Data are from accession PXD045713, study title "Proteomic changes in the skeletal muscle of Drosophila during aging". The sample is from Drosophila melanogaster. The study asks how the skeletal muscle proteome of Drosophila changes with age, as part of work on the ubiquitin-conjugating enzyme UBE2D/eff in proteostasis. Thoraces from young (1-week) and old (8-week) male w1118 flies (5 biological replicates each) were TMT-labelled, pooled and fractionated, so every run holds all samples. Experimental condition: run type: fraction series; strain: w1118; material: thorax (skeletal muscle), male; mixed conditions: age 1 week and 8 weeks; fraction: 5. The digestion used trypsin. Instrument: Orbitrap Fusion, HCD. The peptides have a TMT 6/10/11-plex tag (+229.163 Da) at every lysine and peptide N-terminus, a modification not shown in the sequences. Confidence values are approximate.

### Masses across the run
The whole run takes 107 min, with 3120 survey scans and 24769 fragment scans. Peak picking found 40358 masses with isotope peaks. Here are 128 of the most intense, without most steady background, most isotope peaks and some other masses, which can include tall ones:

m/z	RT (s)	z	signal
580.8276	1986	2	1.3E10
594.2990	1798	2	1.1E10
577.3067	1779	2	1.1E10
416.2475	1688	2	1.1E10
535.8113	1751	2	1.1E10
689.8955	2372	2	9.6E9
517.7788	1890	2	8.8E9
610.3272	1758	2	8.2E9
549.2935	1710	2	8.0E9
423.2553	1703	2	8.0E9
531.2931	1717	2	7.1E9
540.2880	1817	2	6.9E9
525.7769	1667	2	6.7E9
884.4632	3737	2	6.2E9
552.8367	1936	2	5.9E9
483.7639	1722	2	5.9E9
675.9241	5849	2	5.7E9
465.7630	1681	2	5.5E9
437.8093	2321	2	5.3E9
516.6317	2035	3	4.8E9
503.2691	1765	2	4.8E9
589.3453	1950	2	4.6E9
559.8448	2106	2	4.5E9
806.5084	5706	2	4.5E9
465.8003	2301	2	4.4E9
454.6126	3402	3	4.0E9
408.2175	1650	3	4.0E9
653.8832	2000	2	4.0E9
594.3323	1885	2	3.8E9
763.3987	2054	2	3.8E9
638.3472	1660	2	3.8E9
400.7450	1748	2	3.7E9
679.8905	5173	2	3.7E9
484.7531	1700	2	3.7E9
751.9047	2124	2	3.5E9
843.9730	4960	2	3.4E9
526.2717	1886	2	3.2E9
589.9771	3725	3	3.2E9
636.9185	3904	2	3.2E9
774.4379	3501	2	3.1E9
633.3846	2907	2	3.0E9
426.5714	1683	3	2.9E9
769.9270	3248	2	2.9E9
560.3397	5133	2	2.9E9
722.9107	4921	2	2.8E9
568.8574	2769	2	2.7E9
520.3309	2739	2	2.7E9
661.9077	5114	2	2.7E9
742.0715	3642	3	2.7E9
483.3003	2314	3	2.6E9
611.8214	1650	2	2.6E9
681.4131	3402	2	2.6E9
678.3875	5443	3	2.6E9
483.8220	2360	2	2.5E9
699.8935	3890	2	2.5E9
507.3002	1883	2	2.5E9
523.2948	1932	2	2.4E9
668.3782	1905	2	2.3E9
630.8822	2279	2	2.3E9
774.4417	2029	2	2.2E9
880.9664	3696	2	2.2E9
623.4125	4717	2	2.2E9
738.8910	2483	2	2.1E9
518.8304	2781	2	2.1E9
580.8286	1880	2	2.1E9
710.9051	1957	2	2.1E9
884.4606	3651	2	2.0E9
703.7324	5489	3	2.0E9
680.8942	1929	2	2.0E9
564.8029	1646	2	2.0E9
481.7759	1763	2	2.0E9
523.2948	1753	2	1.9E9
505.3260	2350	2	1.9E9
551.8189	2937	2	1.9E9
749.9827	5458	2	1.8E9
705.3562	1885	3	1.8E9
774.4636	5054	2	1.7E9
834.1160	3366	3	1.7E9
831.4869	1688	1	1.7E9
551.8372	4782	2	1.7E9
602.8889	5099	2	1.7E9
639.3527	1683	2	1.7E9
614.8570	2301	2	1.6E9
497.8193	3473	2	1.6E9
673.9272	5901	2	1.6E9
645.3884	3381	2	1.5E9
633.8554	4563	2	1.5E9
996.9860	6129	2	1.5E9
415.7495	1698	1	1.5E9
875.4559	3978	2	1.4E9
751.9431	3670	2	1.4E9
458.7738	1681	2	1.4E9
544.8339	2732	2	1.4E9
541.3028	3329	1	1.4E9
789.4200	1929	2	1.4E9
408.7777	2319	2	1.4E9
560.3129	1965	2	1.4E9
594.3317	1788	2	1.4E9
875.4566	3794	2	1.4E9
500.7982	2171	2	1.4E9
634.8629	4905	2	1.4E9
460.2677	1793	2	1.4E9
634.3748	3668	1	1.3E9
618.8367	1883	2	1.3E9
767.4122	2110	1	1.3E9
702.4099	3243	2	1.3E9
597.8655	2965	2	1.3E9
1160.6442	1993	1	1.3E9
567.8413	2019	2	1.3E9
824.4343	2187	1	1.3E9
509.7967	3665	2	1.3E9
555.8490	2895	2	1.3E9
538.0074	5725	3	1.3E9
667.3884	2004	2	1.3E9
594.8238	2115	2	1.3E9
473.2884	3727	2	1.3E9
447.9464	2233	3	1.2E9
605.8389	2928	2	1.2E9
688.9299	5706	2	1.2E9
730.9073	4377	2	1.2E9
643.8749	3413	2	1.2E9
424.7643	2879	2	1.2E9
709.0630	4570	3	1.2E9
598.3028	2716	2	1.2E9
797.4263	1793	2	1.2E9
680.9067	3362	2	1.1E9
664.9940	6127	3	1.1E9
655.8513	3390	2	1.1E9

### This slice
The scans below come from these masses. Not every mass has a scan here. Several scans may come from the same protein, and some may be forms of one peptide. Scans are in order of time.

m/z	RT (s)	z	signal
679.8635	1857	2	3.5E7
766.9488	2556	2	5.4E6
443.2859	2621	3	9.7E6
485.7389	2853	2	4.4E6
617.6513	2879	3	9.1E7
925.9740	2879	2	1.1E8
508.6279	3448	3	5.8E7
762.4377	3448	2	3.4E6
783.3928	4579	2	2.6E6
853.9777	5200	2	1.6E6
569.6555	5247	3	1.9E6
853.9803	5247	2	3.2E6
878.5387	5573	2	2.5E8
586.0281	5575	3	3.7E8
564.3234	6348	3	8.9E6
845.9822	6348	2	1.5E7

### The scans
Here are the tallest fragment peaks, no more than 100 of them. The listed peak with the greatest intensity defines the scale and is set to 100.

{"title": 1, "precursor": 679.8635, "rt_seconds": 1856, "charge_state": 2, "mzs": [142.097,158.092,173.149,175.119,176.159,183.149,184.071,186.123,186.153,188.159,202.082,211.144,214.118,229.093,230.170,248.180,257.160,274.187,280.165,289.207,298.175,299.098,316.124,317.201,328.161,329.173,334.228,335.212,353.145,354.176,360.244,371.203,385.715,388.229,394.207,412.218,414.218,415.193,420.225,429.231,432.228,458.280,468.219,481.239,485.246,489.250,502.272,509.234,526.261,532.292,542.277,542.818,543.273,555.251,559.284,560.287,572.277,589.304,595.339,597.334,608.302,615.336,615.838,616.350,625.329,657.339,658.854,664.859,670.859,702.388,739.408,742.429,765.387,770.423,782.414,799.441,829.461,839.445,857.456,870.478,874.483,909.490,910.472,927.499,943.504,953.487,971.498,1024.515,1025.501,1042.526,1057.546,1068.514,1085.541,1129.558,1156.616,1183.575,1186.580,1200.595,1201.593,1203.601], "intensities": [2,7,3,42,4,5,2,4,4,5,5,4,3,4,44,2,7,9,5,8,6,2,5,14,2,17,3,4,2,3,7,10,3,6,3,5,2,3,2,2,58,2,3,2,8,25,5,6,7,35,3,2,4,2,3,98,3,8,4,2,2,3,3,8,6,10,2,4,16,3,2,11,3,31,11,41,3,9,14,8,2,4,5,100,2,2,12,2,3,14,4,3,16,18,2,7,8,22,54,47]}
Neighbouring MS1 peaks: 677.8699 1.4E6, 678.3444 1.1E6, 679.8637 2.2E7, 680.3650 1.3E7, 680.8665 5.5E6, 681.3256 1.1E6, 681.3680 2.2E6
Fragment matches: y1 +R 175.119, y2 +V 274.187, y3 +N 388.229, y4 +N 502.272, y5 +S 589.304, y6 +L 702.388, y7 +P 799.441, y8 +A 870.478, y9 +G 927.499, y10 +D 1042.526, b1 +S 317.201, b2 +D 432.228, b3 +G 489.250, b4 +A 560.287, b5 +P 657.339, b6 +L 770.423, b7 +S 857.456, b8 +N 971.498, b9 +N 1085.541, y1-NH3 158.092, y2-NH3 257.160, y3-NH3 371.203, y4-NH3 485.246, y5-NH3 572.277, y7-NH3 782.414, y9-H2O 909.490, y9-NH3 910.472, y10-H2O 1024.515, y10-NH3 1025.501, b2-H2O 414.218, b4-H2O 542.277, b7-H2O 839.445, b8-H2O 953.487, b9-NH3 1068.514, a1 289.207, a4 532.292, a6 742.429, a7 829.461, a8 943.504, a9 1057.546, precursor-H2O++ 670.859, int. PL-CO 183.149, int. SN-H2O 184.071, int. NV-CO 186.123, int. SN 202.082, int. PL 211.144, int. NV 214.118, int. NN 229.093, int. PLS-H2O 280.165, int. PLS 298.175, int. SNN 316.124, int. NNV 328.161, int. PLSN 412.218, int. SNNV 415.193, int. PLSNN 526.261, int. PLSNNV 625.329, tag ion 230.170
Possible sequences:
  SDGAPLSNNVR (0.99)
Source protein: Terribly reduced optic lobes, isoform BD (trol, A0ACD4DAU3)

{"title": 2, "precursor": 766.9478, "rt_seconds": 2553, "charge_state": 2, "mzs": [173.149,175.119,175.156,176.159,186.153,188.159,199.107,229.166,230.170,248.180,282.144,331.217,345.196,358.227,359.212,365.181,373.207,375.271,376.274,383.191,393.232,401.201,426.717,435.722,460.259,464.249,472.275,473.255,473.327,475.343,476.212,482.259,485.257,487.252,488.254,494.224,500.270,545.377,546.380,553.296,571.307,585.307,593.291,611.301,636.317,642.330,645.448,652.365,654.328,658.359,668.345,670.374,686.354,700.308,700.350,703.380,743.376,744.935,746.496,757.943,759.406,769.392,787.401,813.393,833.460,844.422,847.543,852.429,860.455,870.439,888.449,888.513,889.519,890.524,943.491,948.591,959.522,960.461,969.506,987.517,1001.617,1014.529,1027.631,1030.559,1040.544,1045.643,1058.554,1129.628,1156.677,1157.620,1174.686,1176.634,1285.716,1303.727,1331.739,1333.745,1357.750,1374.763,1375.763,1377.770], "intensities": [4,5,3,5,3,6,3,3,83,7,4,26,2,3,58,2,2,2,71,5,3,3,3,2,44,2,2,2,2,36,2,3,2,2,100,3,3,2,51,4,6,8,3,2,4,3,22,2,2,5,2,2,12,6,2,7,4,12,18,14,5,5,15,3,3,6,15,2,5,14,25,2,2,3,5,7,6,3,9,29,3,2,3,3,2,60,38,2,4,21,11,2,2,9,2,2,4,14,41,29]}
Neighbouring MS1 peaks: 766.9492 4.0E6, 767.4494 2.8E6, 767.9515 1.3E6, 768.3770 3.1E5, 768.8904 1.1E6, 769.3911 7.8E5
Fragment matches: y1 +K 376.274, y2 +V 475.343, y3 +A 546.380, y4 +V 645.448, y5 +T 746.496, y6 +T 847.543, y7 +T 948.591, y8 +P 1045.643, y9 +E 1174.686, b1 +E 359.212, b2 +E 488.254, b3 +P 585.307, b4 +T 686.354, b5 +T 787.401, b6 +T 888.449, b7 +V 987.517, b8 +A 1058.554, b9 +V 1157.620, y8-H2O 1027.631, y9-H2O 1156.677, b4-H2O 668.345, b5-H2O 769.392, b6-H2O 870.439, b7-H2O 969.506, b8-H2O 1040.544, a1 331.217, a2 460.259, a4 658.359, a5 759.406, a6 860.455, a7 959.522, a8 1030.559, a9 1129.628, precursor-H2O++ 757.943, int. PT 199.107, int. TTVA 373.207, int. PTTT 401.201, int. PTTTV 500.270, int. PTTTVA 571.307, tag ion 230.170
Possible sequences:
  EEPTTTVAVK (0.99)
Source protein: PDGF- and VEGF-receptor related, isoform J (Pvr, E1JHB7)

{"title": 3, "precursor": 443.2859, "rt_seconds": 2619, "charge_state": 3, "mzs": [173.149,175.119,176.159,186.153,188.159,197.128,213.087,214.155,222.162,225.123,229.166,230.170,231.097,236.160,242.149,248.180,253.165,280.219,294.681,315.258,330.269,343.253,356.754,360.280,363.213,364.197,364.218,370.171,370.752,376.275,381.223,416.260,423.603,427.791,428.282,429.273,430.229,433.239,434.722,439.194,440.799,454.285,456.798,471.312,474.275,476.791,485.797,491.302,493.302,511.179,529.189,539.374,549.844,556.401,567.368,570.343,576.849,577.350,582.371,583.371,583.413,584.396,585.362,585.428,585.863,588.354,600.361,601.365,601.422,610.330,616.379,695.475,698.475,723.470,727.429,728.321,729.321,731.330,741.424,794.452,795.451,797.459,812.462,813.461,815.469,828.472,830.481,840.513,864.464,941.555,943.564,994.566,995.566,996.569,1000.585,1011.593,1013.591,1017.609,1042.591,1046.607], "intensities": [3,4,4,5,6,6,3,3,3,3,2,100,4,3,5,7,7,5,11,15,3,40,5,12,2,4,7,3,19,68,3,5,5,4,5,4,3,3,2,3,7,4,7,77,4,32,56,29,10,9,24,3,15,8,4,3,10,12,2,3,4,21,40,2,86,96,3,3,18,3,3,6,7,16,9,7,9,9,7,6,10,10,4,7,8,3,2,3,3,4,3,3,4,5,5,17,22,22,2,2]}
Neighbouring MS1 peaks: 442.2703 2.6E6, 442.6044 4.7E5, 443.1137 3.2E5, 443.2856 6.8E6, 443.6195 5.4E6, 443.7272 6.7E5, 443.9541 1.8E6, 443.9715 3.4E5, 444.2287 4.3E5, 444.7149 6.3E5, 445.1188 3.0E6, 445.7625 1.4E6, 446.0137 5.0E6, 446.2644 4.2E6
Fragment matches: y1 +K 376.275, y2 +D 491.302, y3 +P 588.354, y3++ 294.681, y5++ +LR 429.273, y6++ +Q 493.302, b1 +L 343.253, b2 +Q 471.312, b3 +L 584.396, b4++ +R 370.752, b6++ +PD 476.791, y2-NH3 474.275, y3-H2O 570.343, y4-NH3 727.429, y4-NH3++ 364.218, y5-NH3 840.513, b2-NH3 454.285, b3-NH3 567.368, b4-NH3 723.470, a1 315.258, a3 556.401, tag ion 230.170
Possible sequences:
  LQLRPDK (0.99)
Source protein: Uncharacterized protein, isoform D (CG12604, Q9VZN0)

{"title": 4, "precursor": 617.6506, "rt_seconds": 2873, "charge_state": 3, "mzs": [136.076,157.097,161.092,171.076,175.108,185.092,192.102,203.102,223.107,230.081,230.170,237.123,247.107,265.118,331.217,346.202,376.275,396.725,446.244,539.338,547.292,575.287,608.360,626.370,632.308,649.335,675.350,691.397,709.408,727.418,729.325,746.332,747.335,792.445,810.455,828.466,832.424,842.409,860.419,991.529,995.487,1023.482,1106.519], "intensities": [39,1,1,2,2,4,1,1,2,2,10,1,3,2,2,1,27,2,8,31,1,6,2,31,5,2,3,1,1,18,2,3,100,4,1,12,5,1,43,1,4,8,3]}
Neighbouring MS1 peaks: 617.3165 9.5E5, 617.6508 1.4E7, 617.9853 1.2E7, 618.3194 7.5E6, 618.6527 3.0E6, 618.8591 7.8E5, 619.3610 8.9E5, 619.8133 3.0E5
Fragment matches: y1 +K 376.275, y2 +Y 539.338, y3 +S 626.370, y4 +T 727.418, y5 +T 828.466, y6 +Y 991.529, b1 +T 331.217, b2 +D 446.244, b3 +E 575.287, b4 +G 632.308, b5 +D 747.335, b6 +L 860.419, b7 +Y 1023.482, y3-H2O 608.360, y4-H2O 709.408, y5-H2O 810.455, b5-H2O 729.325, b6-H2O 842.409, b8-H2O 1106.519, a3 547.292, a6 832.424, a7 995.487, int. TT-CO 175.108, int. TT-H2O 185.092, int. TT 203.102, int. YT-CO 237.123, int. YT-H2O 247.107, int. YT 265.118, immonium Y 136.076, tag ion 230.170
Possible sequences:
  TDEGDLYTTSYK (0.99)
Source protein: Terribly reduced optic lobes, isoform BD (trol, A0ACD4DAU3)

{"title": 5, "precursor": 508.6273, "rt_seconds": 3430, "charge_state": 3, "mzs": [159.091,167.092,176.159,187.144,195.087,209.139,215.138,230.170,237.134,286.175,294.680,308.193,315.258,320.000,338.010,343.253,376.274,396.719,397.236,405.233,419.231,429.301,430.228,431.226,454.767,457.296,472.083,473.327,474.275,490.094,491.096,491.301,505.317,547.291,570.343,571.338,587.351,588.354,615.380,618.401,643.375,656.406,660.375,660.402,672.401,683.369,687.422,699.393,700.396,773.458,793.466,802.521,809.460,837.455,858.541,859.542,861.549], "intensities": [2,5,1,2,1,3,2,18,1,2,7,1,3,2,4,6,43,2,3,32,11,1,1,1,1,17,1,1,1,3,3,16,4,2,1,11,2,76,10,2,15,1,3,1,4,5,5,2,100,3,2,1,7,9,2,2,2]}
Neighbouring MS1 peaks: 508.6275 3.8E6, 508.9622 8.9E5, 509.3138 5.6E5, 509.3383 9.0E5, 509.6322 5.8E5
Fragment matches: y1 +K 376.274, y2 +D 491.301, y3 +P 588.354, y3++ 294.680, y4 +V 687.422, b1 +L 343.253, b2 +N 457.296, b3 +W 643.375, b4 +G 700.396, b5 +H 837.455, b5++ 419.231, y2-NH3 474.275, y3-H2O 570.343, b4-NH3 683.369, a1 315.258, a2 429.301, a3 615.380, a4 672.401, a5 809.460, int. GH-CO 167.092, int. GH 195.087, int. HV-CO 209.139, int. HV 237.134, immonium W 159.091, tag ion 230.170
Possible sequences:
  LNWGHVPDK (0.99)
Source protein: Terribly reduced optic lobes, isoform BD (trol, A0ACD4DAU3)

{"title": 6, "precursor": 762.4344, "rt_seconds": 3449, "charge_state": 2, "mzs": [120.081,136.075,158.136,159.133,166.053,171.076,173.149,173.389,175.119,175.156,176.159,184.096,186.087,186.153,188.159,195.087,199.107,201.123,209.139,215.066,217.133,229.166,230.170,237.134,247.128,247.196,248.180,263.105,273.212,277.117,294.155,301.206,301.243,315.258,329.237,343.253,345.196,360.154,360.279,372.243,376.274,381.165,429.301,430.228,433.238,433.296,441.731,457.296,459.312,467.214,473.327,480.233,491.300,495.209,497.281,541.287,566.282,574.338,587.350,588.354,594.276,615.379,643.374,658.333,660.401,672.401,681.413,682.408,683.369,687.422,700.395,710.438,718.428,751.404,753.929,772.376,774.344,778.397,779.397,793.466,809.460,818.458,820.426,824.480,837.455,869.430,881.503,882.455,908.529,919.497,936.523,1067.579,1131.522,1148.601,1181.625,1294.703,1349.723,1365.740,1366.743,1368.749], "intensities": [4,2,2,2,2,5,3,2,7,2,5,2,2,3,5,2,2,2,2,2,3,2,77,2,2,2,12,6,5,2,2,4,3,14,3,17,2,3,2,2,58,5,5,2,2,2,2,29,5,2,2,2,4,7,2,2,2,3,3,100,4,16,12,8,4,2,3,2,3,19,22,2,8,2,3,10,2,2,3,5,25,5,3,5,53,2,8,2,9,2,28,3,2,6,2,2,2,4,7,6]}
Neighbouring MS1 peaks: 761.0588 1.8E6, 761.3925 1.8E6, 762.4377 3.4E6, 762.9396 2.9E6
The same neutral mass as scan 5, at another charge and at about the same time. The peaks in common include that scan's b2, b3, b4, b5, y1, y2, y3 and y4.
Fragment matches: y1 +K 376.274, y2 +D 491.300, y3 +P 588.354, y4 +V 687.422, y5 +H 824.480, y6 +G 881.503, y7 +W 1067.579, y8 +N 1181.625, b1 +L 343.253, b2 +N 457.296, b3 +W 643.374, b4 +G 700.395, b5 +H 837.455, b6 +V 936.523, b8 +PD 1148.601, b4-NH3 683.369, b5-NH3 820.426, b6-NH3 919.497, a1 315.258, a2 429.301, a3 615.379, a4 672.401, a5 809.460, a6 908.529, precursor-NH3++ 753.929, int. GH 195.087, int. HV-CO 209.139, int. HV 237.134, int. GHV 294.155, int. WGH 381.165, int. WGHV 480.233, int. NWGH 495.209, tag ion 230.170
Possible sequences:
  LNWGHVPDK (0.90)
Source protein: Terribly reduced optic lobes, isoform BD (trol, A0ACD4DAU3)

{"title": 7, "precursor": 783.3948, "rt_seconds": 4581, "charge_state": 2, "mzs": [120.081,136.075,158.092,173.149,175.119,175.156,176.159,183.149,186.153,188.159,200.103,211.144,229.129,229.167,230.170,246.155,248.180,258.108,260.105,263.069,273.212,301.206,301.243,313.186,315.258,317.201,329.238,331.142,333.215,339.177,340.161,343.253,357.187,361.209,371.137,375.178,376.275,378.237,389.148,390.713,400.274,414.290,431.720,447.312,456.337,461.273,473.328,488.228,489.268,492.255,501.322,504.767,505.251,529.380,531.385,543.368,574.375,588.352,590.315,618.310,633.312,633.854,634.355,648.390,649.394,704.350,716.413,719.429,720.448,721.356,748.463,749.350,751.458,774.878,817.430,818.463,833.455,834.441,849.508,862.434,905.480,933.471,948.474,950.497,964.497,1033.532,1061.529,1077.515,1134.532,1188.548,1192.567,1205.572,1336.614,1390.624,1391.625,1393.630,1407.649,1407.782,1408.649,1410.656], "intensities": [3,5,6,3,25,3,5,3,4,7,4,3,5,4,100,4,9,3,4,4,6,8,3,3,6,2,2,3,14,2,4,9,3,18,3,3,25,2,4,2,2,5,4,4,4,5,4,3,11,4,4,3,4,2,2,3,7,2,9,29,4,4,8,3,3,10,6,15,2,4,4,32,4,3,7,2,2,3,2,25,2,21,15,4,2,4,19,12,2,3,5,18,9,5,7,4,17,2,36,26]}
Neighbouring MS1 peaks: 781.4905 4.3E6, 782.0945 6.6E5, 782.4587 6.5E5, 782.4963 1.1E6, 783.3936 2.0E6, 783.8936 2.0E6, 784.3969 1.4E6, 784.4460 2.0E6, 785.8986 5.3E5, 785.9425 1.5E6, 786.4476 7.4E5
Fragment matches: y1 +R 175.119, y2 +A 246.155, y4 +MQ 505.251, y5 +Q 633.312, y6 +A 704.350, y7 +L 817.430, y8 +M 948.474, y9 +E 1077.515, y10 +Q 1205.572, b1 +M 361.209, b2 +Q 489.268, b3 +E 618.310, b4 +M 749.350, b5 +L 862.434, b6 +A 933.471, b7 +Q 1061.529, b8 +M 1192.567, y1-NH3 158.092, y2-NH3 229.129, y3-NH3 357.187, y4-NH3 488.228, y10-NH3 1188.548, a1 333.215, a2 461.273, a3 590.315, a4 721.356, a5 834.441, a6 905.480, a7 1033.532, precursor-NH3++ 774.878, int. LAQ 313.186, int. AQM 331.142, int. QEM-H2O 371.137, int. QEM 389.148, tag ion 230.170
Possible sequences:
  MQEMLAQMQAR (0.99)
Source protein: Septin-1 (Septin1, P42207)

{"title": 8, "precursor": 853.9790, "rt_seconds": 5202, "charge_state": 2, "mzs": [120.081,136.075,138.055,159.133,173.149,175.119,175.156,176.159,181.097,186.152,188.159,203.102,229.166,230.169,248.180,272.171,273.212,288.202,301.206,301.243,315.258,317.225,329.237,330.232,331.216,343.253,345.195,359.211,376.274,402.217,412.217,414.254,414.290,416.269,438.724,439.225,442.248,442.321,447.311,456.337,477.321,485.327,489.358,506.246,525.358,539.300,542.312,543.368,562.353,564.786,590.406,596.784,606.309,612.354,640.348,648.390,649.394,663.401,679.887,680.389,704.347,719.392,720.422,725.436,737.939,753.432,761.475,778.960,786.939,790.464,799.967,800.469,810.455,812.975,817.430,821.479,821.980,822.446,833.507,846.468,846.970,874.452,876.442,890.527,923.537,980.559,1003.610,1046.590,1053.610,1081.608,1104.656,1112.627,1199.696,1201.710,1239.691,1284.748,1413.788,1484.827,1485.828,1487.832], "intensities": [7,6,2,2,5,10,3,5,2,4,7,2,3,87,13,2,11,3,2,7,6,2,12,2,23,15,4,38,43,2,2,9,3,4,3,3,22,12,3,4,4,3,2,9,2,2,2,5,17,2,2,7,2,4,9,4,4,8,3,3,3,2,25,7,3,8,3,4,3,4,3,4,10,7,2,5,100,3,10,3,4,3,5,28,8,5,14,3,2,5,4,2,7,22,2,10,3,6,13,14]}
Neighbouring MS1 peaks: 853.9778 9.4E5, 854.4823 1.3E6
Fragment matches: y1 +K 376.274, y2 +W 562.353, y3 +T 663.401, y4 +G 720.422, y5 +L 833.507, y6 +G 890.527, y7 +L 1003.610, y8 +T 1104.656, y9 +P 1201.710, b1 +E 359.211, b2 +M[Oxidation] 506.246, b4 +PT 704.347, b5 +L 817.430, b6 +G 874.452, y10-CH4SO 1284.748, b2-CH4SO 442.248, b3-CH4SO 539.300, b4-CH4SO 640.348, b5-CH4SO 753.432, b6-CH4SO 810.455, b7-CH4SO 923.537, b8-CH4SO 980.559, b9-CH4SO 1081.608, a1 331.216, precursor-CH4SO++ 821.980, tag ion 230.169
Possible sequences:
  EM[Oxidation]PTLGLGTWK (0.99)
Source protein: LD24696p (Ar4, Q7JVH6)

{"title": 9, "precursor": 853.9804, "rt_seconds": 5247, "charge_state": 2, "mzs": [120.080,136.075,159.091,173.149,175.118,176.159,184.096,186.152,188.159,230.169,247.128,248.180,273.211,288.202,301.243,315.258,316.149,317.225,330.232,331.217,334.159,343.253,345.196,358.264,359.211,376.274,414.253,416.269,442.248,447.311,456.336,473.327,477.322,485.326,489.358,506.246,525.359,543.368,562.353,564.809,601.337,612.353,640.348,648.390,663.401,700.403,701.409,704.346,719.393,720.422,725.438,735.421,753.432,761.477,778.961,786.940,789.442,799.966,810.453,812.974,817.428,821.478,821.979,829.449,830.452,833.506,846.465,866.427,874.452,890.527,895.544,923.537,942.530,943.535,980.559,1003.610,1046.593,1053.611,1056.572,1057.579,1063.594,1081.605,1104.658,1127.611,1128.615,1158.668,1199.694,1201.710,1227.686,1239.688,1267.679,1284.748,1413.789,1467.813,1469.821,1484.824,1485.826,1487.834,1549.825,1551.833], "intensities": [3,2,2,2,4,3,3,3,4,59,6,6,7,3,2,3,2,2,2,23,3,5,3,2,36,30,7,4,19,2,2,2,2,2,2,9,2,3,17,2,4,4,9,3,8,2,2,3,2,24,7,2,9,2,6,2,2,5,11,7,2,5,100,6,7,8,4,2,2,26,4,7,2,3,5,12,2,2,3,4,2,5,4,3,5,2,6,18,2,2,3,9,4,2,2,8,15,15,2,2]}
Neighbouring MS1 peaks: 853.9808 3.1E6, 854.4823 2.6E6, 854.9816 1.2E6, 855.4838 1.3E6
The same precursor as scan 8. The peaks in common include that scan's y2, y3, y4, y5, y6, y7, y8 and y9.
Fragment matches: y1 +K 376.274, y2 +W 562.353, y3 +T 663.401, y4 +G 720.422, y5 +L 833.506, y6 +G 890.527, y7 +L 1003.610, y8 +T 1104.658, y9 +P 1201.710, b1 +E 359.211, b2 +M[Oxidation] 506.246, b4 +PT 704.346, b5 +L 817.428, b6 +G 874.452, y1-H2O 358.264, y10-CH4SO 1284.748, b2-CH4SO 442.248, b4-CH4SO 640.348, b5-CH4SO 753.432, b6-CH4SO 810.453, b7-CH4SO 923.537, b8-CH4SO 980.559, b9-CH4SO 1081.605, b10-CH4SO 1267.679, a1 331.217, precursor-CH4SO++ 821.979, immonium W 159.091, tag ion 230.169
Possible sequences:
  EM[Oxidation]PTLGLGTWK (0.99)
Source protein: LD24696p (Ar4, Q7JVH6)

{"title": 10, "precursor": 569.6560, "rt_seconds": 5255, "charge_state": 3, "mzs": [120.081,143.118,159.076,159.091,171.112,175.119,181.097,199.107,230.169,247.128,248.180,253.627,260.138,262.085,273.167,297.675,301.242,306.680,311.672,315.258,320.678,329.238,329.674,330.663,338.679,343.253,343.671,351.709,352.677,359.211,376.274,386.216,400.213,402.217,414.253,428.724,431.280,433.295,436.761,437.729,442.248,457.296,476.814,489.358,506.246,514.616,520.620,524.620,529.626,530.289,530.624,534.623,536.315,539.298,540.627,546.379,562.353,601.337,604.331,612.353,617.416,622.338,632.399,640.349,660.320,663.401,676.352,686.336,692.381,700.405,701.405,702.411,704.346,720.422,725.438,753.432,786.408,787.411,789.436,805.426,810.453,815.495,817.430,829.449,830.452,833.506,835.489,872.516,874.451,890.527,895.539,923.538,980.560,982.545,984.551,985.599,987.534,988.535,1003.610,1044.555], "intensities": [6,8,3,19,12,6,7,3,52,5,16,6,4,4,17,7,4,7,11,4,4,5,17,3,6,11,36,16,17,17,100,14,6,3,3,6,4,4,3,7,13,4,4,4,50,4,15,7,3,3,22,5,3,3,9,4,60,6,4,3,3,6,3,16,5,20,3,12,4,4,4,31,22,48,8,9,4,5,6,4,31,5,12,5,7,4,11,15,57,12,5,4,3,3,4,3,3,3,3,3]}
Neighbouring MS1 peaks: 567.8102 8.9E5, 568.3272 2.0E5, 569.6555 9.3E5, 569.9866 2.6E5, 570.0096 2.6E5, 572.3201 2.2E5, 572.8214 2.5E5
Same neutral mass as scan 9, in a different charge state and at about the same time. The peaks in common include scan 9's b6, y1, y2, y3, y4, y5, y6 and y7.
Fragment matches: y1 +K 376.274, y2 +W 562.353, y3 +T 663.401, y4 +G 720.422, y5 +L 833.506, y6 +G 890.527, y7 +L 1003.610, b1 +E 359.211, b2 +M[Oxidation] 506.246, b4 +PT 704.346, b5 +L 817.430, b6 +G 874.451, b7 +L 987.534, b8 +G 1044.555, y2-NH3++ 273.167, y4-H2O 702.411, y4-H2O++ 351.709, y5-H2O 815.495, y6-H2O 872.516, y6-H2O++ 436.761, y7-H2O 985.599, b2-CH4SO 442.248, b3-CH4SO 539.298, b4-CH4SO 640.349, b4-H2O 686.336, b5-CH4SO 753.432, b6-CH4SO 810.453, b7-CH4SO 923.538, b8-CH4SO 980.560, a4 676.352, a5 789.436, int. LG-CO 143.118, int. GT 159.076, int. LG 171.112, int. PT-H2O 181.097, int. PT 199.107, immonium W 159.091, tag ion 230.169, b7 13C 988.535
Possible sequences:
  EM[Oxidation]PTLGLGTWK (0.99)
Source protein: LD24696p (Ar4, Q7JVH6)

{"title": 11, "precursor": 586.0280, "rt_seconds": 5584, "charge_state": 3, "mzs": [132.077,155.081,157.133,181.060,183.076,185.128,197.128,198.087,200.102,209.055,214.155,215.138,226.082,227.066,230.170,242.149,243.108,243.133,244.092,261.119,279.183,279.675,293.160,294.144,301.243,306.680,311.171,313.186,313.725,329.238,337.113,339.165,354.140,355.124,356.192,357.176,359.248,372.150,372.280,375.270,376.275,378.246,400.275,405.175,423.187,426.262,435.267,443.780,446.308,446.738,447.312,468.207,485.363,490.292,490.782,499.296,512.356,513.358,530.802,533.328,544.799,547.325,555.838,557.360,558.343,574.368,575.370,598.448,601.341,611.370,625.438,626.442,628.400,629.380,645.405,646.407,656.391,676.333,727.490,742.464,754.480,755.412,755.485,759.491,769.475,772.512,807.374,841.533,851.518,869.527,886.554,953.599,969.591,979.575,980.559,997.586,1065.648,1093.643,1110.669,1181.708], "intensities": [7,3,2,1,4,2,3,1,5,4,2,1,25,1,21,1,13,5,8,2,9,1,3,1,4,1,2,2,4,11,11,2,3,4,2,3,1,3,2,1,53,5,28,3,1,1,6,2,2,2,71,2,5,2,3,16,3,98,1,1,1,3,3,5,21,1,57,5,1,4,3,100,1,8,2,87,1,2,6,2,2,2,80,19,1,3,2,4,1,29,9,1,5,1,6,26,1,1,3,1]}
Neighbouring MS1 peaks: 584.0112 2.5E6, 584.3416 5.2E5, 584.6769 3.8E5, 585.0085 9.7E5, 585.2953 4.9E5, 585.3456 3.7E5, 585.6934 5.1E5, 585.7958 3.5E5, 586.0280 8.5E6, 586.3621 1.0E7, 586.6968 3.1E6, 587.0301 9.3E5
Fragment matches: y1 +K 376.275, y2 +A 447.312, y3 +Q 575.370, y4 +A 646.407, y5 +L 759.491, b1 +V 329.238, b2 +A 400.275, b3 +L 513.358, b4 +L 626.442, b5 +E 755.485, b6 +N 869.527, b7 +Q 997.586, b8 +L 1110.669, b9 +A 1181.708, y1-NH3 359.248, y3-H2O 557.360, y3-NH3 558.343, y3-NH3++ 279.675, y4-H2O 628.400, y4-NH3 629.380, y5-NH3 742.464, b6-H2O 851.518, b7-H2O 979.575, b7-NH3 980.559, b8-NH3 1093.643, a1 301.243, a2 372.280, a3 485.363, a4 598.448, a5 727.490, a6 841.533, a7 969.591, int. AL-CO 157.133, int. AL 185.128, int. AQ 200.102, int. QL-CO 214.155, int. LE-CO 215.138, int. EN-H2O 226.082, int. QL 242.149, int. NQ 243.108, int. LE 243.133, int. EN 244.092, int. QLA 313.186, int. LEN-H2O 339.165, int. ENQ-H2O 354.140, int. NQL 356.192, int. LEN 357.176, int. ENQ 372.150, tag ion 230.170
Possible sequences:
  VALLENQLAQAK (0.99)
Source protein: MIP08601p (Tm1-RA, C1C3D3)

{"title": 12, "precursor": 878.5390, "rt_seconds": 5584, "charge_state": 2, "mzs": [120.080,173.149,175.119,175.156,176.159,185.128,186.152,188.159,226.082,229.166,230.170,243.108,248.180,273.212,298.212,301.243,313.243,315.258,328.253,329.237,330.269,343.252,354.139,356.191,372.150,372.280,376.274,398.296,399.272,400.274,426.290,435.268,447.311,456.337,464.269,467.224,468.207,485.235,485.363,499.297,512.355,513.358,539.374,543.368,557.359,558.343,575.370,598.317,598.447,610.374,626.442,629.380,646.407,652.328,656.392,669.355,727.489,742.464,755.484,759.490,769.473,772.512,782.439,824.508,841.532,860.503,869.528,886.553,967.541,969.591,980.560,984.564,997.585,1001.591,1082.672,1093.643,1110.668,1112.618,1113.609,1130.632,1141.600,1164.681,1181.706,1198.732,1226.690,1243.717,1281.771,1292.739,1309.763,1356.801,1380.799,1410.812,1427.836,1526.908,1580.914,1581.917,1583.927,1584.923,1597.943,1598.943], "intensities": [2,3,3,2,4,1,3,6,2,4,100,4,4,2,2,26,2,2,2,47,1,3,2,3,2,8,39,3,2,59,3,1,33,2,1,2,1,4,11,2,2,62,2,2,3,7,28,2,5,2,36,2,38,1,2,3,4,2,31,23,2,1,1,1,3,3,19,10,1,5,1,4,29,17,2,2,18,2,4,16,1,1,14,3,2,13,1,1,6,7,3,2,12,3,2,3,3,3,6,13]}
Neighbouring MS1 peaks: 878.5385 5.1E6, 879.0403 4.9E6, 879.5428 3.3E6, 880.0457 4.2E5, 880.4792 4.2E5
Same neutral mass as scan 11, at another charge and at about the same time. Shared peaks include that scan's b7, b8, b9, y1, y2, y3, y4 and y5.
Fragment matches: y1 +K 376.274, y2 +A 447.311, y3 +Q 575.370, y4 +A 646.407, y5 +L 759.490, y7 +NQ 1001.591, y8 +E 1130.632, y9 +L 1243.717, y10 +L 1356.801, y11 +A 1427.836, b1 +V 329.237, b2 +A 400.274, b3 +L 513.358, b4 +L 626.442, b5 +E 755.484, b6 +N 869.528, b7 +Q 997.585, b8 +L 1110.668, b9 +A 1181.706, b10 +Q 1309.763, b11 +A 1380.799, y3-H2O 557.359, y3-NH3 558.343, y4-NH3 629.380, y5-NH3 742.464, y7-NH3 984.564, y8-H2O 1112.618, y8-NH3 1113.609, y9-NH3 1226.690, y11-NH3 1410.812, b7-NH3 980.560, b8-NH3 1093.643, b9-NH3 1164.681, b10-NH3 1292.739, a1 301.243, a2 372.280, a3 485.363, a4 598.447, a5 727.489, a6 841.532, a7 969.591, a8 1082.672, a10 1281.771, int. AL 185.128, int. NQ 243.108, int. ALL 298.212, int. ENQ-H2O 354.139, int. NQL 356.191, int. ENQ 372.150, int. LENQ 485.235, tag ion 230.170
Possible sequences:
  VALLENQLAQAK (0.99)
Source protein: MIP08601p (Tm1-RA, C1C3D3)

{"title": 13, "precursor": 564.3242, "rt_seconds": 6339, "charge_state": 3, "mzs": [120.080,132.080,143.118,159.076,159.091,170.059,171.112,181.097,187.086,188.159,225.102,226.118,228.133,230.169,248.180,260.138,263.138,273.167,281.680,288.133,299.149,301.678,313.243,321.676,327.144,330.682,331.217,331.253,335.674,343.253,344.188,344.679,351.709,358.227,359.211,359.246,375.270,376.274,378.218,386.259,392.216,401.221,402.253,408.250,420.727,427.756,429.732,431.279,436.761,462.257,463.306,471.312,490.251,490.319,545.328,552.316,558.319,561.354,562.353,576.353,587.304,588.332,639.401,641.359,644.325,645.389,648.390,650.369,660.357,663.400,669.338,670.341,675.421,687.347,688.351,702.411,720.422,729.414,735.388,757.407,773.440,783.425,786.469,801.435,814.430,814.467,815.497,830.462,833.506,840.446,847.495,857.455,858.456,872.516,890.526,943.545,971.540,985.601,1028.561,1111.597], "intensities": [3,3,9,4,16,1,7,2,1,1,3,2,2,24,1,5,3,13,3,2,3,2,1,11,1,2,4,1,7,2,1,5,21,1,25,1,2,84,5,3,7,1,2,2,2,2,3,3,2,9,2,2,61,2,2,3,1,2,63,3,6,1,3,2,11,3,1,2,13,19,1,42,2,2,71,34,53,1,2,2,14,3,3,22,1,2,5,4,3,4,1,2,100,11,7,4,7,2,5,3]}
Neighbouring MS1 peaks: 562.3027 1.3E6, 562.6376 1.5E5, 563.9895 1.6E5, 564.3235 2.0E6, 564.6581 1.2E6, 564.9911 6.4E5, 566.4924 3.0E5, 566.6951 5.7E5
Relative to scan 8, the neutral mass is about 15.99 Da lighter. The peaks in common include that scan's b1, y1, y2, y3, y4, y5 and y6. Shifted by that mass: that scan's b2 to 490.251, b4 to 688.351, b5 to 801.435, b6 to 858.456.
Fragment matches: y1 +K 376.274, y2 +W 562.353, y2++ 281.680, y3 +T 663.400, y4 +G 720.422, y5 +L 833.506, y6 +G 890.526, b1 +E 359.211, b2 +M 490.251, b3 +P 587.304, b4 +T 688.351, b5 +L 801.435, b6 +G 858.456, b7 +L 971.540, b8 +G 1028.561, y1-NH3 359.246, y2-NH3 545.328, y2-NH3++ 273.167, y3-H2O 645.389, y4-H2O 702.411, y4-H2O++ 351.709, y5-H2O 815.497, y5-H2O++ 408.250, y6-H2O 872.516, y6-H2O++ 436.761, y7-H2O 985.601, b4-H2O 670.341, b5-H2O 783.425, b6-H2O 840.446, b9-H2O 1111.597, a1 331.217, a2 462.257, a4 660.357, a5 773.440, a6 830.462, a7 943.545, precursor-H2O+++ 558.319, int. LG-CO 143.118, int. GT 159.076, int. LG 171.112, int. GLG 228.133, int. TW-CO 260.138, int. TW 288.133, immonium W 159.091, tag ion 230.169
Possible sequences:
  EMPTLGLGTWK (0.99)
Source protein: LD24696p (Ar4, Q7JVH6)

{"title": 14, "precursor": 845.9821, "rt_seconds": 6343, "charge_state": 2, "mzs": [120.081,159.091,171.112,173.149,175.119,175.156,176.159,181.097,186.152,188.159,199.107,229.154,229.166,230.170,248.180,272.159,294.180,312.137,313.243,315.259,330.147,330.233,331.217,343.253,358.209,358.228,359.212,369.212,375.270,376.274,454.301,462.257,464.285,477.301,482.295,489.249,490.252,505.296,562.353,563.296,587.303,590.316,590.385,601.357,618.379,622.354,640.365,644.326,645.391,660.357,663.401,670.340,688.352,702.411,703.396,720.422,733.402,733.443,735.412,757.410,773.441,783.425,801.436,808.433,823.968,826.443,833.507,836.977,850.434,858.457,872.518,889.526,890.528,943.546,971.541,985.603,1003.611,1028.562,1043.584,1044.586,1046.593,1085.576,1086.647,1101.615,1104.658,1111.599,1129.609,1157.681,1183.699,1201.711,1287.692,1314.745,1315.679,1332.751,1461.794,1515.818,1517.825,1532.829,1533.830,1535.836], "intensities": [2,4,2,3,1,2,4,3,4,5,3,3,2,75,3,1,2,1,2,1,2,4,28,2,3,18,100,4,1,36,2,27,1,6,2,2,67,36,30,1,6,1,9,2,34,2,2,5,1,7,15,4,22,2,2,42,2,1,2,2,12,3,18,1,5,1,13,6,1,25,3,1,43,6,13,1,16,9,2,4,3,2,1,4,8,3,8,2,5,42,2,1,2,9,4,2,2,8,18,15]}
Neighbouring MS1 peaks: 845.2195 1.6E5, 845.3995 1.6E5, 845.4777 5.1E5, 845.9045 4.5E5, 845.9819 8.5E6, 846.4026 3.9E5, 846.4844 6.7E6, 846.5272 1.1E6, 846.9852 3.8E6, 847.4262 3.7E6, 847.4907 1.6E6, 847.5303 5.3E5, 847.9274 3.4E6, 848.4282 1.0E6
Same neutral mass as scan 13, in a different charge state and at about the same time. Shared peaks include that scan's b7, b8, y1, y2, y3, y4, y5 and y6.
Fragment matches: y1 +K 376.274, y2 +W 562.353, y3 +T 663.401, y4 +G 720.422, y5 +L 833.507, y6 +G 890.528, y7 +L 1003.611, y8 +T 1104.658, y9 +P 1201.711, y9++ 601.357, y10 +M 1332.751, b1 +E 359.212, b2 +M 490.252, b3 +P 587.303, b4 +T 688.352, b5 +L 801.436, b6 +G 858.457, b7 +L 971.541, b8 +G 1028.562, b9 +T 1129.609, b10 +W 1315.679, y3-H2O 645.391, y4-H2O 702.411, y4-NH3 703.396, y6-H2O 872.518, y7-H2O 985.603, y8-H2O 1086.647, y9-H2O 1183.699, y10-H2O 1314.745, b4-H2O 670.340, b5-H2O 783.425, b9-H2O 1111.599, a1 331.217, a2 462.257, a4 660.357, a5 773.441, a7 943.546, a9 1101.615, a10 1287.692, precursor-H2O++ 836.977, int. LG 171.112, int. PT-H2O 181.097, int. PT 199.107, int. TLG 272.159, int. MPT-H2O 312.137, int. MPT 330.147, int. PTLG 369.212, int. PTLGL 482.295, immonium W 159.091, tag ion 230.170
Possible sequences:
  EMPTLGLGTWK (0.99)
Source protein: LD24696p (Ar4, Q7JVH6)

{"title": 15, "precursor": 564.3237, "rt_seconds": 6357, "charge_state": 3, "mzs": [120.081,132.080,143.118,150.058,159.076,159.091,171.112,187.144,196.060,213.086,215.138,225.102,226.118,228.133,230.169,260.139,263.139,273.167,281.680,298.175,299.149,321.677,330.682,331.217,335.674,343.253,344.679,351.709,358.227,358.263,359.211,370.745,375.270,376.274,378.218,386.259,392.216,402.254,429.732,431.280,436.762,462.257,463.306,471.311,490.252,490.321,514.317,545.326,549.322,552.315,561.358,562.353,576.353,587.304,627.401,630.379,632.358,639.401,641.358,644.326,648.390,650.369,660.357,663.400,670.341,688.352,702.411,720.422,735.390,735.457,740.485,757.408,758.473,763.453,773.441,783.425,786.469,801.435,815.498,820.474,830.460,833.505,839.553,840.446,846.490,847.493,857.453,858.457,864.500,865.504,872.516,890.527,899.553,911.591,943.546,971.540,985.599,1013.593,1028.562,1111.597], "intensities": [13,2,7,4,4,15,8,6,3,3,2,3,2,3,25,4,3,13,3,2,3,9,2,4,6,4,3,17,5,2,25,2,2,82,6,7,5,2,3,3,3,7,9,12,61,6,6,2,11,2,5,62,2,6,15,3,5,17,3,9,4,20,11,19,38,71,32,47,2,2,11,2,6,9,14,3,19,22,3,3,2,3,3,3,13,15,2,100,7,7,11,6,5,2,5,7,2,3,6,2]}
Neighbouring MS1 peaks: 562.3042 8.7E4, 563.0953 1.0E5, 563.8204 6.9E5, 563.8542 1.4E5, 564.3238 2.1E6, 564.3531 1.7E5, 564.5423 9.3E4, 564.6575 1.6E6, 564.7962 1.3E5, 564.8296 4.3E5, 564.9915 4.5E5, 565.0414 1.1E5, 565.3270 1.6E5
The same neutral mass as scan 14, at another charge and at about the same time. Recurring here: that scan's b7, b8, y1, y2, y3, y4, y5 and y6.
Fragment matches: y1 +K 376.274, y2 +W 562.353, y2++ 281.680, y3 +T 663.400, y4 +G 720.422, y5 +L 833.505, y6 +G 890.527, b1 +E 359.211, b2 +M 490.252, b3 +P 587.304, b4 +T 688.352, b5 +L 801.435, b6 +G 858.457, b7 +L 971.540, b8 +G 1028.562, y1-H2O 358.263, y2-NH3 545.326, y2-NH3++ 273.167, y4-H2O 702.411, y4-H2O++ 351.709, y5-H2O 815.498, y6-H2O 872.516, y6-H2O++ 436.762, y7-H2O 985.599, b4-H2O 670.341, b5-H2O 783.425, b6-H2O 840.446, b9-H2O 1111.597, a1 331.217, a2 462.257, a4 660.357, a5 773.441, a6 830.460, a7 943.546, int. LG-CO 143.118, int. GT 159.076, int. LG 171.112, int. TL-CO 187.144, int. TL 215.138, int. GLG 228.133, immonium W 159.091, tag ion 230.169
Possible sequences:
  EMPTLGLGTWK (0.99)
Source protein: LD24696p (Ar4, Q7JVH6)

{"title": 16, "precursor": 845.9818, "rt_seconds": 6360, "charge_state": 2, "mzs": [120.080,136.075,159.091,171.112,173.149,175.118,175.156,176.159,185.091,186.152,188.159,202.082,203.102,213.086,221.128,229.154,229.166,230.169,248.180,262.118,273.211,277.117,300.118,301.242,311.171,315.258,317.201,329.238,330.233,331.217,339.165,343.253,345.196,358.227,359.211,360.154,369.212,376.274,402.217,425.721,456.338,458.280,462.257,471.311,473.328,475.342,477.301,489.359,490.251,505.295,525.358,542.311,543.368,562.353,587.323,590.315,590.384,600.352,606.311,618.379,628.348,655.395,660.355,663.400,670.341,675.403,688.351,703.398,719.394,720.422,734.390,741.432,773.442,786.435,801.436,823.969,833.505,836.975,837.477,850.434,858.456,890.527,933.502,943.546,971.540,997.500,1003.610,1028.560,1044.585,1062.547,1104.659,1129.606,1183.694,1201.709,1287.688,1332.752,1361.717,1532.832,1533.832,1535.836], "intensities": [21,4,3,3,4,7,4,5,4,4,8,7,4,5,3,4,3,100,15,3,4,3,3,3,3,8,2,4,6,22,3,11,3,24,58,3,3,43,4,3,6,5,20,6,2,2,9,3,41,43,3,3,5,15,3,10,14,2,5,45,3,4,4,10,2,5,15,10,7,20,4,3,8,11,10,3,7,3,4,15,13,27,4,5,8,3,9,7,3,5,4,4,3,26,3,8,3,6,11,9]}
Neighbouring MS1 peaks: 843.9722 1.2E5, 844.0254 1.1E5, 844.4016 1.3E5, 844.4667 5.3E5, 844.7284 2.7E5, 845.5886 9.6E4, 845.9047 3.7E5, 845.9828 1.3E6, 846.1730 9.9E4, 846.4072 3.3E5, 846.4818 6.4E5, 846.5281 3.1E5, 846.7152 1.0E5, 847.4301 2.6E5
Same neutral mass as scan 15, in a different charge state and at about the same time. The peaks in common include that scan's b7, b8, y1, y2, y3, y4, y5 and y6.
Fragment matches: y1 +K 376.274, y2 +W 562.353, y3 +T 663.400, y4 +G 720.422, y5 +L 833.505, y6 +G 890.527, y7 +L 1003.610, y8 +T 1104.659, y9 +P 1201.709, y10 +M 1332.752, b1 +E 359.211, b2 +M 490.251, b4 +PT 688.351, b5 +L 801.436, b6 +G 858.456, b7 +L 971.540, b8 +G 1028.560, b9 +T 1129.606, y4-NH3 703.398, y9-H2O 1183.694, b4-H2O 670.341, a1 331.217, a2 462.257, a4 660.355, a5 773.442, a7 943.546, precursor-H2O++ 836.975, int. LG 171.112, int. PTLG 369.212, immonium W 159.091, tag ion 230.169, precursor-H2O++ 13C 837.477
Possible sequences:
  EMPTLGLGTWK (0.99)
Source protein: LD24696p (Ar4, Q7JVH6)

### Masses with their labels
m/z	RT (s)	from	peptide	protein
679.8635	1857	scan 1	SDGAPLSNNVR	trol
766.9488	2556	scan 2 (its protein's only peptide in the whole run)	EEPTTTVAVK	Pvr (rests on one peptide)
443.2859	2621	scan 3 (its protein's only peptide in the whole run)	LQLRPDK	Uncharacterized protein, isoform D (Q9VZN0) (rests on one peptide)
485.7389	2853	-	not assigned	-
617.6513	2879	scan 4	TDEGDLYTTSYK	trol
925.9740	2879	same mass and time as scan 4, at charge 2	TDEGDLYTTSYK	trol
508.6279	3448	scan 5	LNWGHVPDK	trol
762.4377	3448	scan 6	LNWGHVPDK	trol
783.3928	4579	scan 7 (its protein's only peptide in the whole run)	MQEMLAQMQAR	Septin1 (rests on one peptide)
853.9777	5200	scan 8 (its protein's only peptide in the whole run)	EM[Oxidation]PTLGLGTWK	Ar4 (rests on one peptide)
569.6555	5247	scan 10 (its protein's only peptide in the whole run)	EM[Oxidation]PTLGLGTWK	Ar4 (rests on one peptide)
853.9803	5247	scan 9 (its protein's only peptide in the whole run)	EM[Oxidation]PTLGLGTWK	Ar4 (rests on one peptide)
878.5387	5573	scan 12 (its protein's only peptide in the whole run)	VALLENQLAQAK	Tm1-RA (rests on one peptide)
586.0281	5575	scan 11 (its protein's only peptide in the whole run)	VALLENQLAQAK	Tm1-RA (rests on one peptide)
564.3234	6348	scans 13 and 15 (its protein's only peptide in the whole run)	EMPTLGLGTWK	Ar4 (rests on one peptide)
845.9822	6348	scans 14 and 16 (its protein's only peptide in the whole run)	EMPTLGLGTWK	Ar4 (rests on one peptide)

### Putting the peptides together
- Scans 1, 4, 5 and 6: 3 peptides of Terribly reduced optic lobes, isoform BD (trol, A0ACD4DAU3). These scans cover residues 1595-1603, 3644-3654 and 3679-3690 of its 4489 residues.